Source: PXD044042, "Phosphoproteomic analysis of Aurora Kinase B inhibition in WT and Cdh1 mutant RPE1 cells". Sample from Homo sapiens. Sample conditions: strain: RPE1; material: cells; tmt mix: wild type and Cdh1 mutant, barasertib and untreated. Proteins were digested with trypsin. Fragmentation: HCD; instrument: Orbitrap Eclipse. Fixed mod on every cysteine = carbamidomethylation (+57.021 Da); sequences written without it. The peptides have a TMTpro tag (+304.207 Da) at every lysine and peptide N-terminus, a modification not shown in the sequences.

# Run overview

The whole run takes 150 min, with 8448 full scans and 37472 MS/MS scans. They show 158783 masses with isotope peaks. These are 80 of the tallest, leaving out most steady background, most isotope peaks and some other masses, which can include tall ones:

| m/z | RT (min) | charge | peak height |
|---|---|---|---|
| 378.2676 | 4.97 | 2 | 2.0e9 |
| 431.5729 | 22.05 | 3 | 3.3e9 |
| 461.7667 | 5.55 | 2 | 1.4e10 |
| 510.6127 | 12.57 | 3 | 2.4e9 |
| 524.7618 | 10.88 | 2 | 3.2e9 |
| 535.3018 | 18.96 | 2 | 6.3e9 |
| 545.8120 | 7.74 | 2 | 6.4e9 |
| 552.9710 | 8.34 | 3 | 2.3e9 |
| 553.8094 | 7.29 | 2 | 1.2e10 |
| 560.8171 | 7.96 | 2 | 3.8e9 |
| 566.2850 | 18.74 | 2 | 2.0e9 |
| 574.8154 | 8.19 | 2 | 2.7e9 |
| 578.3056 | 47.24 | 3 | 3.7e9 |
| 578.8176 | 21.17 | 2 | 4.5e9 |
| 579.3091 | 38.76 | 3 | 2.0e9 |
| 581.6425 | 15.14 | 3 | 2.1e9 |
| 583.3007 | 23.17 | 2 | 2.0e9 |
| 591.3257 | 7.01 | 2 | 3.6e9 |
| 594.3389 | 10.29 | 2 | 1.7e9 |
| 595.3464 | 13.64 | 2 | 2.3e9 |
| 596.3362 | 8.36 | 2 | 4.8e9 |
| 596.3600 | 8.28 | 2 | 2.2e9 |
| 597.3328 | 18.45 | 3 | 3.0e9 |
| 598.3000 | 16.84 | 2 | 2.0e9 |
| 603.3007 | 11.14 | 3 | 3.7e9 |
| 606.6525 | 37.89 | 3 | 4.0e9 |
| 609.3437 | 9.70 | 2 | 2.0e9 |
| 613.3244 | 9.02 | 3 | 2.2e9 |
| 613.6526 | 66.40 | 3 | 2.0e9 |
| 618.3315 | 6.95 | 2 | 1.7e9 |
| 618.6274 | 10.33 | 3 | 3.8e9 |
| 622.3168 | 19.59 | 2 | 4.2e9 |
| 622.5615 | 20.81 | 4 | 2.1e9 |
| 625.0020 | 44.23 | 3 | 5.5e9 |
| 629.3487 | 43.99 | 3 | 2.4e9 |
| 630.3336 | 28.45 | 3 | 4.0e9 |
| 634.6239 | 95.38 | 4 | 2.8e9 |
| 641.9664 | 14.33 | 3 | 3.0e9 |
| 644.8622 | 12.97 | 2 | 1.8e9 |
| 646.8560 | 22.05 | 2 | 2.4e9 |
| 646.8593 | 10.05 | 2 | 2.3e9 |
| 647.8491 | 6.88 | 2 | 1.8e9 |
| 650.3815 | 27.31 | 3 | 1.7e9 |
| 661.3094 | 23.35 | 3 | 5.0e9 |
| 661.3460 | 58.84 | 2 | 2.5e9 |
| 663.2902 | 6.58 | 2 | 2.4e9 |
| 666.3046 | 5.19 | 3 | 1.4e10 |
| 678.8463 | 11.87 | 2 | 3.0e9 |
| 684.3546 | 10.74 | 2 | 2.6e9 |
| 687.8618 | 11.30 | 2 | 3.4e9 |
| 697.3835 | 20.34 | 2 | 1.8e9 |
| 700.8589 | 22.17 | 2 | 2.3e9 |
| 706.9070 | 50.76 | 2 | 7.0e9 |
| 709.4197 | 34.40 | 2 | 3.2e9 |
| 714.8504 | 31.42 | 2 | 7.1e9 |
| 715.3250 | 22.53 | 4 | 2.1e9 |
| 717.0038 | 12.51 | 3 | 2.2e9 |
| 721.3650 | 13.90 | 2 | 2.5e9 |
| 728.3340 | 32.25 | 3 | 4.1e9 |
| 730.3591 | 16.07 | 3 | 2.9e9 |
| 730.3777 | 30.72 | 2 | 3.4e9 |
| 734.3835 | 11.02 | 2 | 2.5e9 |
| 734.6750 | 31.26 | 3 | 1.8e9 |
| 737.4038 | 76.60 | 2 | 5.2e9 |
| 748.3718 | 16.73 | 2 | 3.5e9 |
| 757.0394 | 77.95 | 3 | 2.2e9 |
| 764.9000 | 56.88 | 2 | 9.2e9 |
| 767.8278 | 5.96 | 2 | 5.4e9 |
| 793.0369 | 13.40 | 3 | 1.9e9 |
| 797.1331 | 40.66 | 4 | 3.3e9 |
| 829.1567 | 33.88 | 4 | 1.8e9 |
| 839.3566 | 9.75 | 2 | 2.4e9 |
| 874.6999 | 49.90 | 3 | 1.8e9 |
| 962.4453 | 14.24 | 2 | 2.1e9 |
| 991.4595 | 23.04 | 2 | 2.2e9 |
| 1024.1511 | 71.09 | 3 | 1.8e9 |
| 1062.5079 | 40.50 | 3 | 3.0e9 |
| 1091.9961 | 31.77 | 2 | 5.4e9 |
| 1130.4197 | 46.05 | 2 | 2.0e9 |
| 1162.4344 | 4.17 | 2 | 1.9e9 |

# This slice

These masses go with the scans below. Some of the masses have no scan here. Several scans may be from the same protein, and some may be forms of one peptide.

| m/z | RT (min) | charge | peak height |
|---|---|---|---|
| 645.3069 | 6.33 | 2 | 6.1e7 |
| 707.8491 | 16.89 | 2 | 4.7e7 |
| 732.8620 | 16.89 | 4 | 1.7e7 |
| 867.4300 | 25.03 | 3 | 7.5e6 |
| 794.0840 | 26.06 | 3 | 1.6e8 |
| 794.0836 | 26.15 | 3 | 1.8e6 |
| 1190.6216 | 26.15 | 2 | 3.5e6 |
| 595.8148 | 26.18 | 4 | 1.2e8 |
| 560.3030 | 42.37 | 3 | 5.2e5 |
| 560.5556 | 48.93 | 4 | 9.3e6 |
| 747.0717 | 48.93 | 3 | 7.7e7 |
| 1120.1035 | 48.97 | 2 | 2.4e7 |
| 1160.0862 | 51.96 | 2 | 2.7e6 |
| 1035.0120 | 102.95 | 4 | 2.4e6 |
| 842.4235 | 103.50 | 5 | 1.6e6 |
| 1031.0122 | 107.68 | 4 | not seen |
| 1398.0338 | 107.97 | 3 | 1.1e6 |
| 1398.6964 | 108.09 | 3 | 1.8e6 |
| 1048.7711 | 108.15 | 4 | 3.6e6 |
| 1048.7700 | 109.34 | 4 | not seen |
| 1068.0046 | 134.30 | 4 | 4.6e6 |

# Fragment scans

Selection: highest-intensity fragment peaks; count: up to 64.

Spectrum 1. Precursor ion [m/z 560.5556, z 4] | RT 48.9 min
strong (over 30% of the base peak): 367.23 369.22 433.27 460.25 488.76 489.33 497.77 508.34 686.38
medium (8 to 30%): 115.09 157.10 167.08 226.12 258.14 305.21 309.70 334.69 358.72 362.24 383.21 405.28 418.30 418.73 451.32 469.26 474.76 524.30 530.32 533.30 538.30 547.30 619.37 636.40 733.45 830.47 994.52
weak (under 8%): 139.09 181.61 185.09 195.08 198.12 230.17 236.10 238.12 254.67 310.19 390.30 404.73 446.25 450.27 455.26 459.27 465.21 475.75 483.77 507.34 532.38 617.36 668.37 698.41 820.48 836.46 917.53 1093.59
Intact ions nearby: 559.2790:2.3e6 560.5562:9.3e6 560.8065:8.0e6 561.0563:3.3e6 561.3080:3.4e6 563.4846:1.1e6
Marked peaks: y1 +K = 451.32 | y2 +G = 508.34 | y2 2+ = 254.67 | y3 +Q = 636.40 | y4 +P = 733.45 | y4 2+ = 367.23 | y5 +S = 820.48 | y6 +P = 917.53 | y6 2+ = 459.27 | b1 +G = 362.24 | b2 +A = 433.27 | b3 +P = 530.32 | b4 +S = 617.36 | y3-NH3 = 619.37 | y3-NH3 2+ = 310.19 | y4-NH3 2+ = 358.72 | y6-H2O 2+ = 450.27 | b5-H3PO4 = 686.38 | a2 = 405.28 | internal GV = 157.10 | internal PS-H2O = 167.08 | internal PS = 185.09 | internal PQ-CO = 198.12 | internal PQ = 226.12 | internal TGV = 258.14 | tag ion = 305.21
Proposed sequence: GAPSS(ph)PATGVLPSPQGK
Match probability: 95%

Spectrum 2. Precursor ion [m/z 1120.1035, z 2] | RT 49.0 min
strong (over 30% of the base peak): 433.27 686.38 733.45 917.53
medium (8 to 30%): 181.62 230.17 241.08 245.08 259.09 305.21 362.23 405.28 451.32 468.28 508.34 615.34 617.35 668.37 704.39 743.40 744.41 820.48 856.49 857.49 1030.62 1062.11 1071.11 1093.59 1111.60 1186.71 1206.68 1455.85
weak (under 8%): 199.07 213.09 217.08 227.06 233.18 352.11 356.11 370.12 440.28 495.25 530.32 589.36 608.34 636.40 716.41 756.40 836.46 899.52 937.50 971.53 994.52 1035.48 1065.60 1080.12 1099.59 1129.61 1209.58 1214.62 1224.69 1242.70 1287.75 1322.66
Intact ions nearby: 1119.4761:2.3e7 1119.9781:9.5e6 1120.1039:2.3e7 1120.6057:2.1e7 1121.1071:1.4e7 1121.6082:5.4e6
Same neutral mass as scan 1, in a different charge state and at about the same time. Recurring here: that scan's b3, b4, y1, y2, y3, y4, y5 and y6.
Marked peaks: y1 +K = 451.32 | y2 +G = 508.34 | y3 +Q = 636.40 | y4 +P = 733.45 | y5 +S = 820.48 | y6 +P = 917.53 | y7 +L = 1030.62 | y9 +GV = 1186.71 | y10 +T = 1287.75 | y12 +PA = 1455.85 | b1 +G = 362.23 | b2 +A = 433.27 | b3 +P = 530.32 | b4 +S = 617.35 | b10 = 1209.58 | b11 +L = 1322.66 | y6-H2O = 899.52 | b5-H3PO4 = 686.38 | b8-H2O = 1035.48 | b11-H3PO4 = 1224.69 | a2 = 405.28 | a4 = 589.36 | precursor-H3PO4 2+ = 1071.11 | tag ion = 305.21
Proposed sequence: GAPSS(ph)PATGVLPSPQGK
Match probability: 98%

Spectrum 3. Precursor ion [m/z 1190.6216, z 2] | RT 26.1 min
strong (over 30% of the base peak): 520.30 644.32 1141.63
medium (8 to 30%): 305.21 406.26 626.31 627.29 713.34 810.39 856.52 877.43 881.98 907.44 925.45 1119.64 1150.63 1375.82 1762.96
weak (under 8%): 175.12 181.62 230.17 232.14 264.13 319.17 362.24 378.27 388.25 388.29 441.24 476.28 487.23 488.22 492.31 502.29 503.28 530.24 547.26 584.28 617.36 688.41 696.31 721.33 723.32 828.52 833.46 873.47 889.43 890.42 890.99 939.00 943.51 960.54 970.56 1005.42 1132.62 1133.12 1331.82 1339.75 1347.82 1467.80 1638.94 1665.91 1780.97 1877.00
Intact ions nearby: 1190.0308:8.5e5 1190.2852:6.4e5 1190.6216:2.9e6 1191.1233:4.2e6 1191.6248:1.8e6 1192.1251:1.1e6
Marked peaks: y1 +R = 175.12 | y2 +G = 232.14 | y3 +S = 319.17 | y5 +PM = 547.26 | y6 +P = 644.32 | y9 +PPS(ph) = 1005.42 | b1 +T = 406.26 | b2 +N = 520.30 | b3 +P = 617.36 | b6 +PTQ = 943.51 | b7 +K = 1375.82 | y5-NH3 = 530.24 | y6-H2O = 626.31 | y6-NH3 = 627.29 | y7-H3PO4 = 713.34 | y8-H3PO4 = 810.39 | y9-H3PO4 = 907.44 | y10-H3PO4 = 1339.75 | y11-H3PO4 = 1467.80 | y13-H3PO4 = 1665.91 | y13-H3PO4 2+ = 833.46 | y14-H3PO4 = 1762.96 | y14-H3PO4 2+ = 881.98 | y15-H3PO4 = 1877.00 | y15-H3PO4 2+ = 939.00 | b2-H2O = 502.29 | b2-NH3 = 503.28 | b10-H3PO4 = 1638.94 | a1 = 378.27 | a2 = 492.31 | a7 = 1347.82 | precursor-H3PO4 2+ = 1141.63 | internal PPTQK = 856.52 | tag ion = 305.21
Proposed sequence: TNPPTQKPPS(ph)PPMSGR
Match probability: 99%

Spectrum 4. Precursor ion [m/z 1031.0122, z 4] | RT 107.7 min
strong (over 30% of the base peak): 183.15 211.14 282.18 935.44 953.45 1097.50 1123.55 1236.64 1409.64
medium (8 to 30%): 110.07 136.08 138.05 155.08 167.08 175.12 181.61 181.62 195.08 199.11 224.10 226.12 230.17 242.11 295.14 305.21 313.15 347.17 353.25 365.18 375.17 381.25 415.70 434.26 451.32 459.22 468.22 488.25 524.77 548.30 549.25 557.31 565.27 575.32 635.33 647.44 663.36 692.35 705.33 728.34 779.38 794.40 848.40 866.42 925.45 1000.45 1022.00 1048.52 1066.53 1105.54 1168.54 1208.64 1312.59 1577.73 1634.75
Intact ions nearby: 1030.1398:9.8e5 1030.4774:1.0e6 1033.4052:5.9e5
Marked peaks: y1 +R = 175.12 | y5 = 565.27 | y6 +Y = 728.34 | y9 +GSQ = 1000.45 | y10 +P = 1097.50 | y10 2+ = 549.25 | y11 +A = 1168.54 | y13 +GS = 1312.59 | y14 +P = 1409.64 | y14 2+ = 705.33 | y16 +PA = 1577.73 | y17 +G = 1634.75 | y21 2+ = 1022.00 | b1 +E = 434.26 | b2 +N = 548.30 | b3 +S = 635.33 | b4 +G = 692.35 | b5 +S = 779.38 | b6 +S = 866.42 | b7 +S = 953.45 | b8 +I = 1066.53 | b9 +G = 1123.55 | b10 +I = 1236.64 | b6-H2O = 848.40 | b7-H2O = 935.44 | b8-H2O = 1048.52 | b9-H2O = 1105.54 | a7 = 925.45 | a10 = 1208.64 | internal GP = 155.08 | internal IP-CO = 183.15 | internal PT = 199.11 | internal IP = 211.14 | internal PGS-H2O = 224.10 | internal GPA = 226.12 | internal PGS = 242.11 | internal PIA = 282.18 | internal APGS = 313.15 | internal IGIP = 381.25 | imm. Y = 136.08 | tag ion = 305.21
Proposed sequence: ENSGSSSIGIPIAVPTPS(ph)PPTIGPAPGSAPGSQYGTMTR
Match probability: 60%
Other contenders: ENSGSSSIGIPIAVPT(ph)PSPPTIGPAPGSAPGSQYGTMTR, 40%
Localization is not certain.

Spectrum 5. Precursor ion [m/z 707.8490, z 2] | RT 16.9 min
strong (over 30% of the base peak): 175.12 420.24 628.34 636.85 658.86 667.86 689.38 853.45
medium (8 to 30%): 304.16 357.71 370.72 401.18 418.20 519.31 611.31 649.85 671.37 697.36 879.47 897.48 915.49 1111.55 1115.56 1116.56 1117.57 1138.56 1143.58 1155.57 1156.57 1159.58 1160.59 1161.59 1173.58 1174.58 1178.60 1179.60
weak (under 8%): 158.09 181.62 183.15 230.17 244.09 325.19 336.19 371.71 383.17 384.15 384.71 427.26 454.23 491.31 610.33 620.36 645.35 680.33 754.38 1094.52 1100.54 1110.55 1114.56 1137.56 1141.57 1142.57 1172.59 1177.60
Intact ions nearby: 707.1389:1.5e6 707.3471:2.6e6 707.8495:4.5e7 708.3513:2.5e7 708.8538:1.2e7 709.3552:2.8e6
Marked peaks: y1 +R = 175.12 | y2 +E = 304.16 | y3 +N = 418.20 | y5 +PI = 628.34 | b1 +D = 420.24 | b2 +V = 519.31 | b3 +T = 620.36 | y1-NH3 = 158.09 | y3-NH3 = 401.18 | y5-H2O = 610.33 | y5-NH3 = 611.31 | y6-H3PO4 = 697.36 | y8-H3PO4 = 897.48 | b4-H3PO4 = 689.38 | a2 = 491.31 | precursor-H3PO4 2+ = 658.86 | internal NE = 244.09 | internal PIN = 325.19 | internal PINE = 454.23
Proposed sequence: DVTS(ph)PINER
Match probability: 99%

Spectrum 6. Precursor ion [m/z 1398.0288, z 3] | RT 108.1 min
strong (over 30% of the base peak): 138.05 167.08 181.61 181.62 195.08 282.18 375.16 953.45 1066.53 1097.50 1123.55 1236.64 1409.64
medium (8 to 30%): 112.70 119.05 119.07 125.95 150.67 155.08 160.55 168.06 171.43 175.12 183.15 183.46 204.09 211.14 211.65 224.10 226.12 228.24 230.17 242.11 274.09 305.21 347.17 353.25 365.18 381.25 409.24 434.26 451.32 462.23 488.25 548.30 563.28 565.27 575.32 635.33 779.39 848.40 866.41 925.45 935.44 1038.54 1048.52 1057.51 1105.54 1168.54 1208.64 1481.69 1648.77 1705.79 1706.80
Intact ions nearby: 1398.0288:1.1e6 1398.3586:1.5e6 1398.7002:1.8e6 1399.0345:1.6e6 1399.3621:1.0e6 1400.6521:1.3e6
Marked peaks: y1 +R = 175.12 | y5 = 565.27 | y10 = 1097.50 | y11 +A = 1168.54 | y14 +PGS = 1409.64 | y17 +PAA = 1648.77 | y18 +G = 1705.79 | y22 2+ = 1057.51 | b1 +E = 434.26 | b2 +N = 548.30 | b3 +S = 635.33 | b5 +GS = 779.39 | b6 +S = 866.41 | b7 +S = 953.45 | b8 +I = 1066.53 | b9 +G = 1123.55 | b10 +I = 1236.64 | b6-H2O = 848.40 | b7-H2O = 935.44 | b8-H2O = 1048.52 | b9-H2O = 1105.54 | a7 = 925.45 | a8 = 1038.54 | a10 = 1208.64 | internal GP = 155.08 | internal IP-CO = 183.15 | internal IP = 211.14 | internal PGS-H2O = 224.10 | internal GPA = 226.12 | internal PGS = 242.11 | internal PIA = 282.18 | internal IGIP = 381.25 | internal PPTI = 409.24 | tag ion = 305.21 | y18 isotope = 1706.80
Proposed sequence: ENSGSSSIGIPIAVPTPS(ph)PPTIGPAAPGSAPGSQYGTMTR
Match probability: 55%
Other contenders: ENSGSSSIGIPIAVPT(ph)PSPPTIGPAAPGSAPGSQYGTMTR, 35%
Localization is not certain.

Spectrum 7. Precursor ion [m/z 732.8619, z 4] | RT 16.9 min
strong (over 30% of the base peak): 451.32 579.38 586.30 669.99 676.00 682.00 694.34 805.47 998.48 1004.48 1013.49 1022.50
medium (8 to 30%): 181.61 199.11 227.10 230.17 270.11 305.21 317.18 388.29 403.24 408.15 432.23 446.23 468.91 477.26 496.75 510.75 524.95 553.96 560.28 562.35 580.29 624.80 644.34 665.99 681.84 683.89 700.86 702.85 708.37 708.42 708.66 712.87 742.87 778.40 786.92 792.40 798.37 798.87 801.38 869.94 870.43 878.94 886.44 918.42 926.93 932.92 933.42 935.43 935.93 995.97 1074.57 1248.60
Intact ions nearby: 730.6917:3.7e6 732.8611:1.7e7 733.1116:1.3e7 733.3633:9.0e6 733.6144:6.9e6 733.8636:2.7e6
Marked peaks: y1 +K = 451.32 | y2 +Q = 579.38 | y3 +E = 708.42 | y4 +P = 805.47 | y4 2+ = 403.24 | y7 +PGD = 1074.57 | b2 +GD = 477.26 | b3 2+ +R = 317.18 | b5 2+ +EE = 446.23 | b6 2+ +E = 510.75 | b7 2+ +V = 560.28 | b8 +E = 1248.60 | b8 2+ = 624.80 | b9 2+ +R = 702.85 | b9 3+ = 468.91 | b16 3+ = 708.66 | y2-NH3 = 562.35 | b9-NH3 2+ = 694.34 | b10-NH3 2+ = 742.87 | b11-NH3 2+ = 792.40 | b13-H3PO4 2+ = 878.94 | b16-H3PO4 2+ = 1013.49 | precursor-H3PO4 4+ = 708.37 | internal PE-CO = 199.11 | internal PE = 227.10 | internal PGD = 270.11 | tag ion = 305.21
Proposed sequence: GDREEEVERPVSS(ph)PGDPEQK
Match probability: 80%
Other contenders: GDREEEVERPVS(ph)SPGDPEQK, 20%
Localization is not certain.

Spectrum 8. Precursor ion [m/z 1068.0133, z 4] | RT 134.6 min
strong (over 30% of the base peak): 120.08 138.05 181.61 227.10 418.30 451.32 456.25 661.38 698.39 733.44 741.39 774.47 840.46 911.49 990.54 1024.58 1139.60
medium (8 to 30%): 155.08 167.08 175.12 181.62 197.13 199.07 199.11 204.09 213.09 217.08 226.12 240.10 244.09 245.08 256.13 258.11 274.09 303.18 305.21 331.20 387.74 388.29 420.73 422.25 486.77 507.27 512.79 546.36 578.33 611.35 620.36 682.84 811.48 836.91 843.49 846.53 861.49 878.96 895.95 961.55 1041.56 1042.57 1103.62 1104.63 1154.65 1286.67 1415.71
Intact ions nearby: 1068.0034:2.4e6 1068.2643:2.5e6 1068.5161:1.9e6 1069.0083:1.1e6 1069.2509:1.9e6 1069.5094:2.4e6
Marked peaks: none made
Proposed sequence: no reliable match

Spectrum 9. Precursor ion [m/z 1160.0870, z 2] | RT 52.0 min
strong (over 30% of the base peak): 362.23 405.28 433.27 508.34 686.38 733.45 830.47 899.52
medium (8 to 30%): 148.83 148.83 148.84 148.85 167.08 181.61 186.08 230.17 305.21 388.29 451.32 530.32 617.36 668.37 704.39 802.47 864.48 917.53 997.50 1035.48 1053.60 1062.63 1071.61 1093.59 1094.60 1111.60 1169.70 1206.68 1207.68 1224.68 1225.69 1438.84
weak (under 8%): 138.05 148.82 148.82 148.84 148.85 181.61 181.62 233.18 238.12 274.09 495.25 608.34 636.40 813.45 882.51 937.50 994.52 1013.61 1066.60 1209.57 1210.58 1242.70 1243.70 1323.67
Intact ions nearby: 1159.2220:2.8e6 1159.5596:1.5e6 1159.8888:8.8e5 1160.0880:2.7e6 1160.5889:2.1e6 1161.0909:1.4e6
Relative to scan 1, the neutral mass is about 79.97 Da heavier. Shared peaks include that scan's b1, b2, b3, b4, y1, y2, y3 and y4. Shifted by that mass: that scan's y6 to 997.50.
Marked peaks: y1 +K = 451.32 | y2 +G = 508.34 | y3 +Q = 636.40 | y4 +P = 733.45 | y6 +PS(ph) = 997.50 | b1 +G = 362.23 | b2 +A = 433.27 | b3 +P = 530.32 | b4 +S = 617.36 | b10 = 1209.57 | y5-H3PO4 = 802.47 | y6-H3PO4 = 899.52 | b5-H3PO4 = 686.38 | b8-H2O = 1035.48 | b10-H3PO4 = 1111.60 | b11-H3PO4 = 1224.68 | a2 = 405.28 | tag ion = 305.21 | b10 isotope = 1210.58 | b11-H3PO4 isotope = 1225.69
Proposed sequence: GAPSS(ph)PATGVLPS(ph)PQGK
Match probability: 70%
Other contenders: GAPSSPAT(ph)GVLPS(ph)PQGK, 25%
Localization is not certain.

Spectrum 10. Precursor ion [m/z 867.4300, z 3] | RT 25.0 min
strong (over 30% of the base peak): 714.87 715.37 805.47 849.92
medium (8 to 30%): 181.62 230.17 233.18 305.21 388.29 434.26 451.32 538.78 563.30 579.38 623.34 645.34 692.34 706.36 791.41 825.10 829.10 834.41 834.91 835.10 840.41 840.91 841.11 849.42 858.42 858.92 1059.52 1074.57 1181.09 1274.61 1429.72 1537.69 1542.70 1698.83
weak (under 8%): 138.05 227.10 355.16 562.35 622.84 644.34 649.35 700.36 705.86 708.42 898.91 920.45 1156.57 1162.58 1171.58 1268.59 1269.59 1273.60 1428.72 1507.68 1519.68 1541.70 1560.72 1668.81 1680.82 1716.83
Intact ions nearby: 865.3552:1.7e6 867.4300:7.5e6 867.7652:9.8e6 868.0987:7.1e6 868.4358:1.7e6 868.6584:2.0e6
Marked peaks: y1 +K = 451.32 | y2 +Q = 579.38 | y3 +E = 708.42 | y4 +P = 805.47 | y7 +PGD = 1074.57 | y12 = 1680.82 | y12 2+ = 840.91 | b1 +E = 434.26 | b2 +E = 563.30 | b3 +E = 692.34 | b4 +V = 791.41 | b5 +E = 920.45 | b6 2+ +R = 538.78 | y2-NH3 = 562.35 | b6-NH3 = 1059.52 | b7-NH3 = 1156.57 | b10-H3PO4 = 1428.72 | b10-H3PO4 2+ = 714.87 | b13-H3PO4 2+ = 849.42 | internal PE = 227.10 | internal PEQ = 355.16 | tag ion = 305.21 | b10-H3PO4 2+ isotope = 715.37 | b10-H3PO4 isotope = 1429.72
Proposed sequence: EEEVERPVSS(ph)PGDPEQK
Match probability: 90%
Other contenders: EEEVERPVS(ph)SPGDPEQK, 10%
Localization is not certain.

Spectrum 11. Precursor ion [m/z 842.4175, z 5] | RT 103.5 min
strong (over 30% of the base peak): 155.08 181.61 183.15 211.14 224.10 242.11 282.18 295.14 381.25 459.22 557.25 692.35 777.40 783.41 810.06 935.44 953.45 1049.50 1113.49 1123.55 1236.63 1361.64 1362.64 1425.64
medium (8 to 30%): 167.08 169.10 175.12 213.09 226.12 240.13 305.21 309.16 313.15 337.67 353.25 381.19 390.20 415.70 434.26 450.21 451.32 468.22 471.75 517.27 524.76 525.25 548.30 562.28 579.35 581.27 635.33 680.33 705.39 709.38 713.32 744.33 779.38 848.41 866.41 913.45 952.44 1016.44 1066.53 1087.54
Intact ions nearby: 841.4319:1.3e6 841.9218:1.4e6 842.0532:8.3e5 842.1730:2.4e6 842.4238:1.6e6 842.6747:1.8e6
Marked peaks: y1 +R = 175.12 | y5 = 581.27 | y6 +Y = 744.33 | y9 +GSQ = 1016.44 | y10 +P = 1113.49 | y10 2+ = 557.25 | y14 = 1425.64 | y14 2+ = 713.32 | b1 +E = 434.26 | b2 +N = 548.30 | b3 +S = 635.33 | b4 +G = 692.35 | b5 +S = 779.38 | b6 +S = 866.41 | b7 +S = 953.45 | b8 +I = 1066.53 | b9 +G = 1123.55 | b10 +I = 1236.63 | y5-CH4SO = 517.27 | y6-CH4SO = 680.33 | y9-CH4SO = 952.44 | y10-CH4SO 2+ = 525.25 | y14-CH4SO = 1361.64 | b6-H2O = 848.41 | b7-H2O = 935.44 | b8-NH3 = 1049.50 | internal GP = 155.08 | internal PA = 169.10 | internal IP-CO = 183.15 | internal IP = 211.14 | internal PGS-H2O = 224.10 | internal GPA = 226.12 | internal PAA = 240.13 | internal PGS = 242.11 | internal PIA = 282.18 | internal APGS = 313.15 | internal IGIP = 381.25 | internal PIAVPT = 579.35 | tag ion = 305.21 | y14-CH4SO isotope = 1362.64
Proposed sequence: ENSGSSSIGIPIAVPTPS(ph)PPTIGPAAPGSAPGSQYGTM(ox)TR
Match probability: 50%
Other contenders: ENSGSSSIGIPIAVPT(ph)PSPPTIGPAAPGSAPGSQYGTM(ox)TR, 30%; ENSGSSSIGIPIAVPTPSPPT(ph)IGPAAPGSAPGSQYGTM(ox)TR, 5%
Localization is not certain.

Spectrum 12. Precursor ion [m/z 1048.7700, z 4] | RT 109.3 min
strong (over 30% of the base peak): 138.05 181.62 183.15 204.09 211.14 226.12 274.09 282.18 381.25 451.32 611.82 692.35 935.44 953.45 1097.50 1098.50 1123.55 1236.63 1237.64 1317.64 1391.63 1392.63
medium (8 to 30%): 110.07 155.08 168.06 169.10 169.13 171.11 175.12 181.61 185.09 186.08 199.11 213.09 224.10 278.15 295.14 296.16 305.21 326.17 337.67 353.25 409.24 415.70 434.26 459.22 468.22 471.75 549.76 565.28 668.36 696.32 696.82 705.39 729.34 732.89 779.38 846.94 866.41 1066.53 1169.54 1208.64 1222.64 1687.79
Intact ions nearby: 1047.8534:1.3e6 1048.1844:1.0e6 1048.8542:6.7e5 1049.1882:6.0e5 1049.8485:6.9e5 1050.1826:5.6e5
Marked peaks: y1 +R = 175.12 | y5 = 565.28 | y10 = 1097.50 | b1 +E = 434.26 | b4 +NSG = 692.35 | b5 +S = 779.38 | b6 +S = 866.41 | b7 +S = 953.45 | b8 +I = 1066.53 | b9 +G = 1123.55 | b10 +I = 1236.63 | y14-H3PO4 = 1391.63 | y14-H3PO4 2+ = 696.32 | y18-H3PO4 = 1687.79 | b7-H2O = 935.44 | a10 = 1208.64 | internal GPA = 226.12 | internal PTP-H2O = 278.15 | internal PIA = 282.18 | internal PTP = 296.16 | internal IGIP = 381.25 | internal PPTI = 409.24 | tag ion = 305.21 | y14-H3PO4 2+ isotope = 696.82 | y10 isotope = 1098.50 | b10 isotope = 1237.64 | y14-H3PO4 isotope = 1392.63
Proposed sequence: ENSGSSSIGIPIAVPTPSPPTIGPAAPGS(ph)APGSQYGTMTR
Match probability: 85%

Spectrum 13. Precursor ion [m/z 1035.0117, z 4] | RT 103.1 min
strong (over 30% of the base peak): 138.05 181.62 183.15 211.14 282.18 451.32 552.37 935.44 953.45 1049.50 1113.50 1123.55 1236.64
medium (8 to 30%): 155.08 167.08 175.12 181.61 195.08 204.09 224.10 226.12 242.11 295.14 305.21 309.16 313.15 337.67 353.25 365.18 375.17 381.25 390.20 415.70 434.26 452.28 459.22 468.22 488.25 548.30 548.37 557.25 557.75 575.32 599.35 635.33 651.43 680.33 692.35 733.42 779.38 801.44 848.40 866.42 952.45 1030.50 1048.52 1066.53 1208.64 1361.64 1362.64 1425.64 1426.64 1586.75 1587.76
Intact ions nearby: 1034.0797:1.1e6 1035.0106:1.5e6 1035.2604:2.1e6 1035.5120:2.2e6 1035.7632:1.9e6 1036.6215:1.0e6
Marked peaks: y1 +R = 175.12 | y10 = 1113.50 | y10 2+ = 557.25 | y14 = 1425.64 | b1 +E = 434.26 | b2 +N = 548.30 | b3 +S = 635.33 | b4 +G = 692.35 | b5 +S = 779.38 | b6 +S = 866.42 | b7 +S = 953.45 | b8 +I = 1066.53 | b9 +G = 1123.55 | b10 +I = 1236.64 | y6-CH4SO = 680.33 | y9-CH4SO = 952.45 | y14-CH4SO = 1361.64 | y17-CH4SO = 1586.75 | b6-H2O = 848.40 | b7-H2O = 935.44 | b8-H2O = 1048.52 | b8-NH3 = 1049.50 | a10 = 1208.64 | precursor-H2O 4+ = 1030.50 | internal PGS-H2O = 224.10 | internal GPA = 226.12 | internal PGS = 242.11 | internal PIA = 282.18 | internal APGS = 313.15 | internal IGIP = 381.25 | tag ion = 305.21 | y10 2+ isotope = 557.75 | y14-CH4SO isotope = 1362.64 | y14 isotope = 1426.64 | y17-CH4SO isotope = 1587.76
Proposed sequence: ENSGSSSIGIPIAVPTPS(ph)PPTIGPAPGSAPGSQYGTM(ox)TR
Match probability: 50%
Other contenders: ENSGSSSIGIPIAVPT(ph)PSPPTIGPAPGSAPGSQYGTM(ox)TR, 30%; ENSGSSSIGIPIAVPTPSPPT(ph)IGPAPGSAPGSQYGTM(ox)TR, 5%
Localization is not certain.

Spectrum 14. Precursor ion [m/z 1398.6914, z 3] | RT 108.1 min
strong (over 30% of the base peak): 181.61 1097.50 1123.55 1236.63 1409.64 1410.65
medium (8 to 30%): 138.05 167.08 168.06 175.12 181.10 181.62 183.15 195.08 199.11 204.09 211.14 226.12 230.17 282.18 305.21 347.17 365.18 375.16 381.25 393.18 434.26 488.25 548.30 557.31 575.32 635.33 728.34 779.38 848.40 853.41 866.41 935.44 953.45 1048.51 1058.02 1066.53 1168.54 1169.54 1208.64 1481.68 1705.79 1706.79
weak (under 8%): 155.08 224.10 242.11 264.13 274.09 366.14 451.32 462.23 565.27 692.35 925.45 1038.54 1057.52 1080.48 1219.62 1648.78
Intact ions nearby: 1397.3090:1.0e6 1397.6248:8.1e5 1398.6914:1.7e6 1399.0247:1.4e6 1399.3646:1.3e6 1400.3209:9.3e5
Marked peaks: y1 +R = 175.12 | y5 = 565.27 | y6 +Y = 728.34 | y10 = 1097.50 | y11 +A = 1168.54 | y14 +PGS = 1409.64 | y17 +PAA = 1648.78 | y18 +G = 1705.79 | y22 2+ = 1057.52 | b1 +E = 434.26 | b2 +N = 548.30 | b3 +S = 635.33 | b4 +G = 692.35 | b5 +S = 779.38 | b6 +S = 866.41 | b7 +S = 953.45 | b8 +I = 1066.53 | b9 +G = 1123.55 | b10 +I = 1236.63 | y10-NH3 = 1080.48 | b6-H2O = 848.40 | b7-H2O = 935.44 | b8-H2O = 1048.51 | a7 = 925.45 | a8 = 1038.54 | a10 = 1208.64 | internal GP = 155.08 | internal PT-H2O = 181.10 | internal IP-CO = 183.15 | internal PT = 199.11 | internal IP = 211.14 | internal PGS-H2O = 224.10 | internal GPA = 226.12 | internal PGS = 242.11 | internal PIA = 282.18 | internal IGIP = 381.25 | tag ion = 305.21 | y22 2+ isotope = 1058.02 | y11 isotope = 1169.54 | y14 isotope = 1410.65 | y18 isotope = 1706.79
Proposed sequence: ENSGSSSIGIPIAVPTPS(ph)PPTIGPAAPGSAPGSQYGTMTR as its M+2 isotope
Match probability: 55%
Other contenders: ENSGSSSIGIPIAVPT(ph)PSPPTIGPAAPGSAPGSQYGTMTR as its M+2 isotope, 35%
Localization is not certain.

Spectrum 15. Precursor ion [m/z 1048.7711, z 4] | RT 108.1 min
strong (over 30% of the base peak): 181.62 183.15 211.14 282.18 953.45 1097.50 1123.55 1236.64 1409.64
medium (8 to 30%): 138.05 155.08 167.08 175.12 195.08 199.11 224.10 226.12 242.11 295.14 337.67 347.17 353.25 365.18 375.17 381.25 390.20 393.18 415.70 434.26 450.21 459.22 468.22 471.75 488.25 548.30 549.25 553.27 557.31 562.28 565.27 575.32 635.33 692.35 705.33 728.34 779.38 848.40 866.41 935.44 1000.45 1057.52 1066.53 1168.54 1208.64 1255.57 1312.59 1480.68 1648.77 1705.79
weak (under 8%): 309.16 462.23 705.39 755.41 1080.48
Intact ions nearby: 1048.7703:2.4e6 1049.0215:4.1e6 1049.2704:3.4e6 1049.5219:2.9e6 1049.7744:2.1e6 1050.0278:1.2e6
Same precursor as scan 12. A modification may sit on another residue here, which would move the fragments between the two sites. Recurring here: scan 12's b6, b7, b8, b9, b10, y1, y5 and y10.
Marked peaks: y1 +R = 175.12 | y5 = 565.27 | y6 +Y = 728.34 | y9 +GSQ = 1000.45 | y10 +P = 1097.50 | y10 2+ = 549.25 | y11 +A = 1168.54 | y12 +S = 1255.57 | y13 +G = 1312.59 | y14 +P = 1409.64 | y14 2+ = 705.33 | y15 +A = 1480.68 | y17 +PA = 1648.77 | y18 +G = 1705.79 | y22 2+ = 1057.52 | b1 +E = 434.26 | b2 +N = 548.30 | b3 +S = 635.33 | b4 +G = 692.35 | b5 +S = 779.38 | b6 +S = 866.41 | b7 +S = 953.45 | b8 +I = 1066.53 | b9 +G = 1123.55 | b10 +I = 1236.64 | y10-NH3 = 1080.48 | b6-H2O = 848.40 | b7-H2O = 935.44 | a10 = 1208.64 | internal GP = 155.08 | internal IP-CO = 183.15 | internal PT = 199.11 | internal IP = 211.14 | internal PGS-H2O = 224.10 | internal GPA = 226.12 | internal PGS = 242.11 | internal PIA = 282.18 | internal IGIP = 381.25
Proposed sequence: ENSGSSSIGIPIAVPTPS(ph)PPTIGPAAPGSAPGSQYGTMTR
Match probability: 60%
Other contenders: ENSGSSSIGIPIAVPT(ph)PSPPTIGPAAPGSAPGSQYGTMTR, 40%
Localization is not certain.

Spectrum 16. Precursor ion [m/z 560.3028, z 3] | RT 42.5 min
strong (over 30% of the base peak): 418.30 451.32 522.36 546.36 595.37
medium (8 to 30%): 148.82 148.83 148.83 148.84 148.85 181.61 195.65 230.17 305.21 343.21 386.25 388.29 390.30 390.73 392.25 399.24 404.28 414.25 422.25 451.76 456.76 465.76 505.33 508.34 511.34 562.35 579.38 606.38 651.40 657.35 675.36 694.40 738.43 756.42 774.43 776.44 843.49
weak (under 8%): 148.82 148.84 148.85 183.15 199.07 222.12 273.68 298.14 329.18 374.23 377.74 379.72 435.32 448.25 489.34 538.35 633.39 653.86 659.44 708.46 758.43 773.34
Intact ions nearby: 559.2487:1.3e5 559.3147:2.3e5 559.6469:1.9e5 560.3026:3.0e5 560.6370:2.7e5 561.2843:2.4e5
Marked peaks: y1 +K = 451.32 | y2 +A = 522.36 | y3 +E = 651.40 | y4 +S = 738.43 | b1 +I = 418.30 | b2 +Q = 546.36 | b3 +L = 659.44 | y2-NH3 = 505.33 | y3-H2O = 633.39 | b5-H3PO4 = 843.49 | a1 = 390.30 | tag ion = 305.21
Proposed sequence: IQLS(ph)DSEAK
Match probability: 98%

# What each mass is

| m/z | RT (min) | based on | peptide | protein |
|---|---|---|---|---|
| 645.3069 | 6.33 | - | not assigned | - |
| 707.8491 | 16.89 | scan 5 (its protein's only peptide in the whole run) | DVTS(ph)PINER | ANKS3 (rests on one peptide) |
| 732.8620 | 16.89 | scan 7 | GDREEEVERPVSS(ph)PGDPEQK (site uncertain) | ZZEF1 |
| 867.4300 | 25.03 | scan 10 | EEEVERPVSS(ph)PGDPEQK (site uncertain) | ZZEF1 |
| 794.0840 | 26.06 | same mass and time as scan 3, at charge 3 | TNPPTQKPPS(ph)PPMSGR | ABI1 |
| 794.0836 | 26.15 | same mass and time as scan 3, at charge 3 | TNPPTQKPPS(ph)PPMSGR | ABI1 |
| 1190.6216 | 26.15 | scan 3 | TNPPTQKPPS(ph)PPMSGR | ABI1 |
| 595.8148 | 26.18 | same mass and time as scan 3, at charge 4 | TNPPTQKPPS(ph)PPMSGR | ABI1 |
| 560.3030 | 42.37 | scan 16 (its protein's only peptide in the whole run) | IQLS(ph)DSEAK | FAN1 (rests on one peptide) |
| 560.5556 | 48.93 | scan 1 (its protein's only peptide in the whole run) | GAPSS(ph)PATGVLPSPQGK | NUP188 (rests on one peptide) |
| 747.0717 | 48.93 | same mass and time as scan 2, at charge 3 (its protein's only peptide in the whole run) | GAPSS(ph)PATGVLPSPQGK | NUP188 (rests on one peptide) |
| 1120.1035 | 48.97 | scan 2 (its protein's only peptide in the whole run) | GAPSS(ph)PATGVLPSPQGK | NUP188 (rests on one peptide) |
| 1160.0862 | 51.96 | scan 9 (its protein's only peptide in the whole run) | GAPSS(ph)PATGVLPS(ph)PQGK (site uncertain) | NUP188 (rests on one peptide) |
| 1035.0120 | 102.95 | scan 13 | ENSGSSSIGIPIAVPTPS(ph)PPTIGPAPGSAPGSQYGTM(ox)TR (site uncertain) | a variant or close relative of ABI1 |
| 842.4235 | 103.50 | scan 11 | ENSGSSSIGIPIAVPTPS(ph)PPTIGPAAPGSAPGSQYGTM(ox)TR (site uncertain) | a variant or close relative of ABI1 |
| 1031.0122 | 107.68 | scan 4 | ENSGSSSIGIPIAVPTPS(ph)PPTIGPAPGSAPGSQYGTMTR (site uncertain) | a variant or close relative of ABI1 |
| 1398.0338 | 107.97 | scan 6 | ENSGSSSIGIPIAVPTPS(ph)PPTIGPAAPGSAPGSQYGTMTR (site uncertain) | a variant or close relative of ABI1 |
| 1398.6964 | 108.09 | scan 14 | ENSGSSSIGIPIAVPTPS(ph)PPTIGPAAPGSAPGSQYGTMTR as its M+2 isotope (site uncertain) | a variant or close relative of ABI1 |
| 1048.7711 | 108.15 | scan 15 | ENSGSSSIGIPIAVPTPS(ph)PPTIGPAAPGSAPGSQYGTMTR (site uncertain) | a variant or close relative of ABI1 |
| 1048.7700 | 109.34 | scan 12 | ENSGSSSIGIPIAVPTPSPPTIGPAAPGS(ph)APGSQYGTMTR | a variant or close relative of ABI1 |
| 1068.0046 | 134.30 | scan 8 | not assigned | - |

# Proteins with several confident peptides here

- Scans 3, 4, 6, 11, 12, 13, 14 and 15: 3 peptides of Abl interactor 1 (ABI1, Q8IZP0) or of its close relatives.
- Scans 7 and 10: 2 peptides of Zinc finger ZZ-type and EF-hand domain-containing protein 1 (ZZEF1, O43149). These scans cover residues 2432-2451 of its 2961 residues.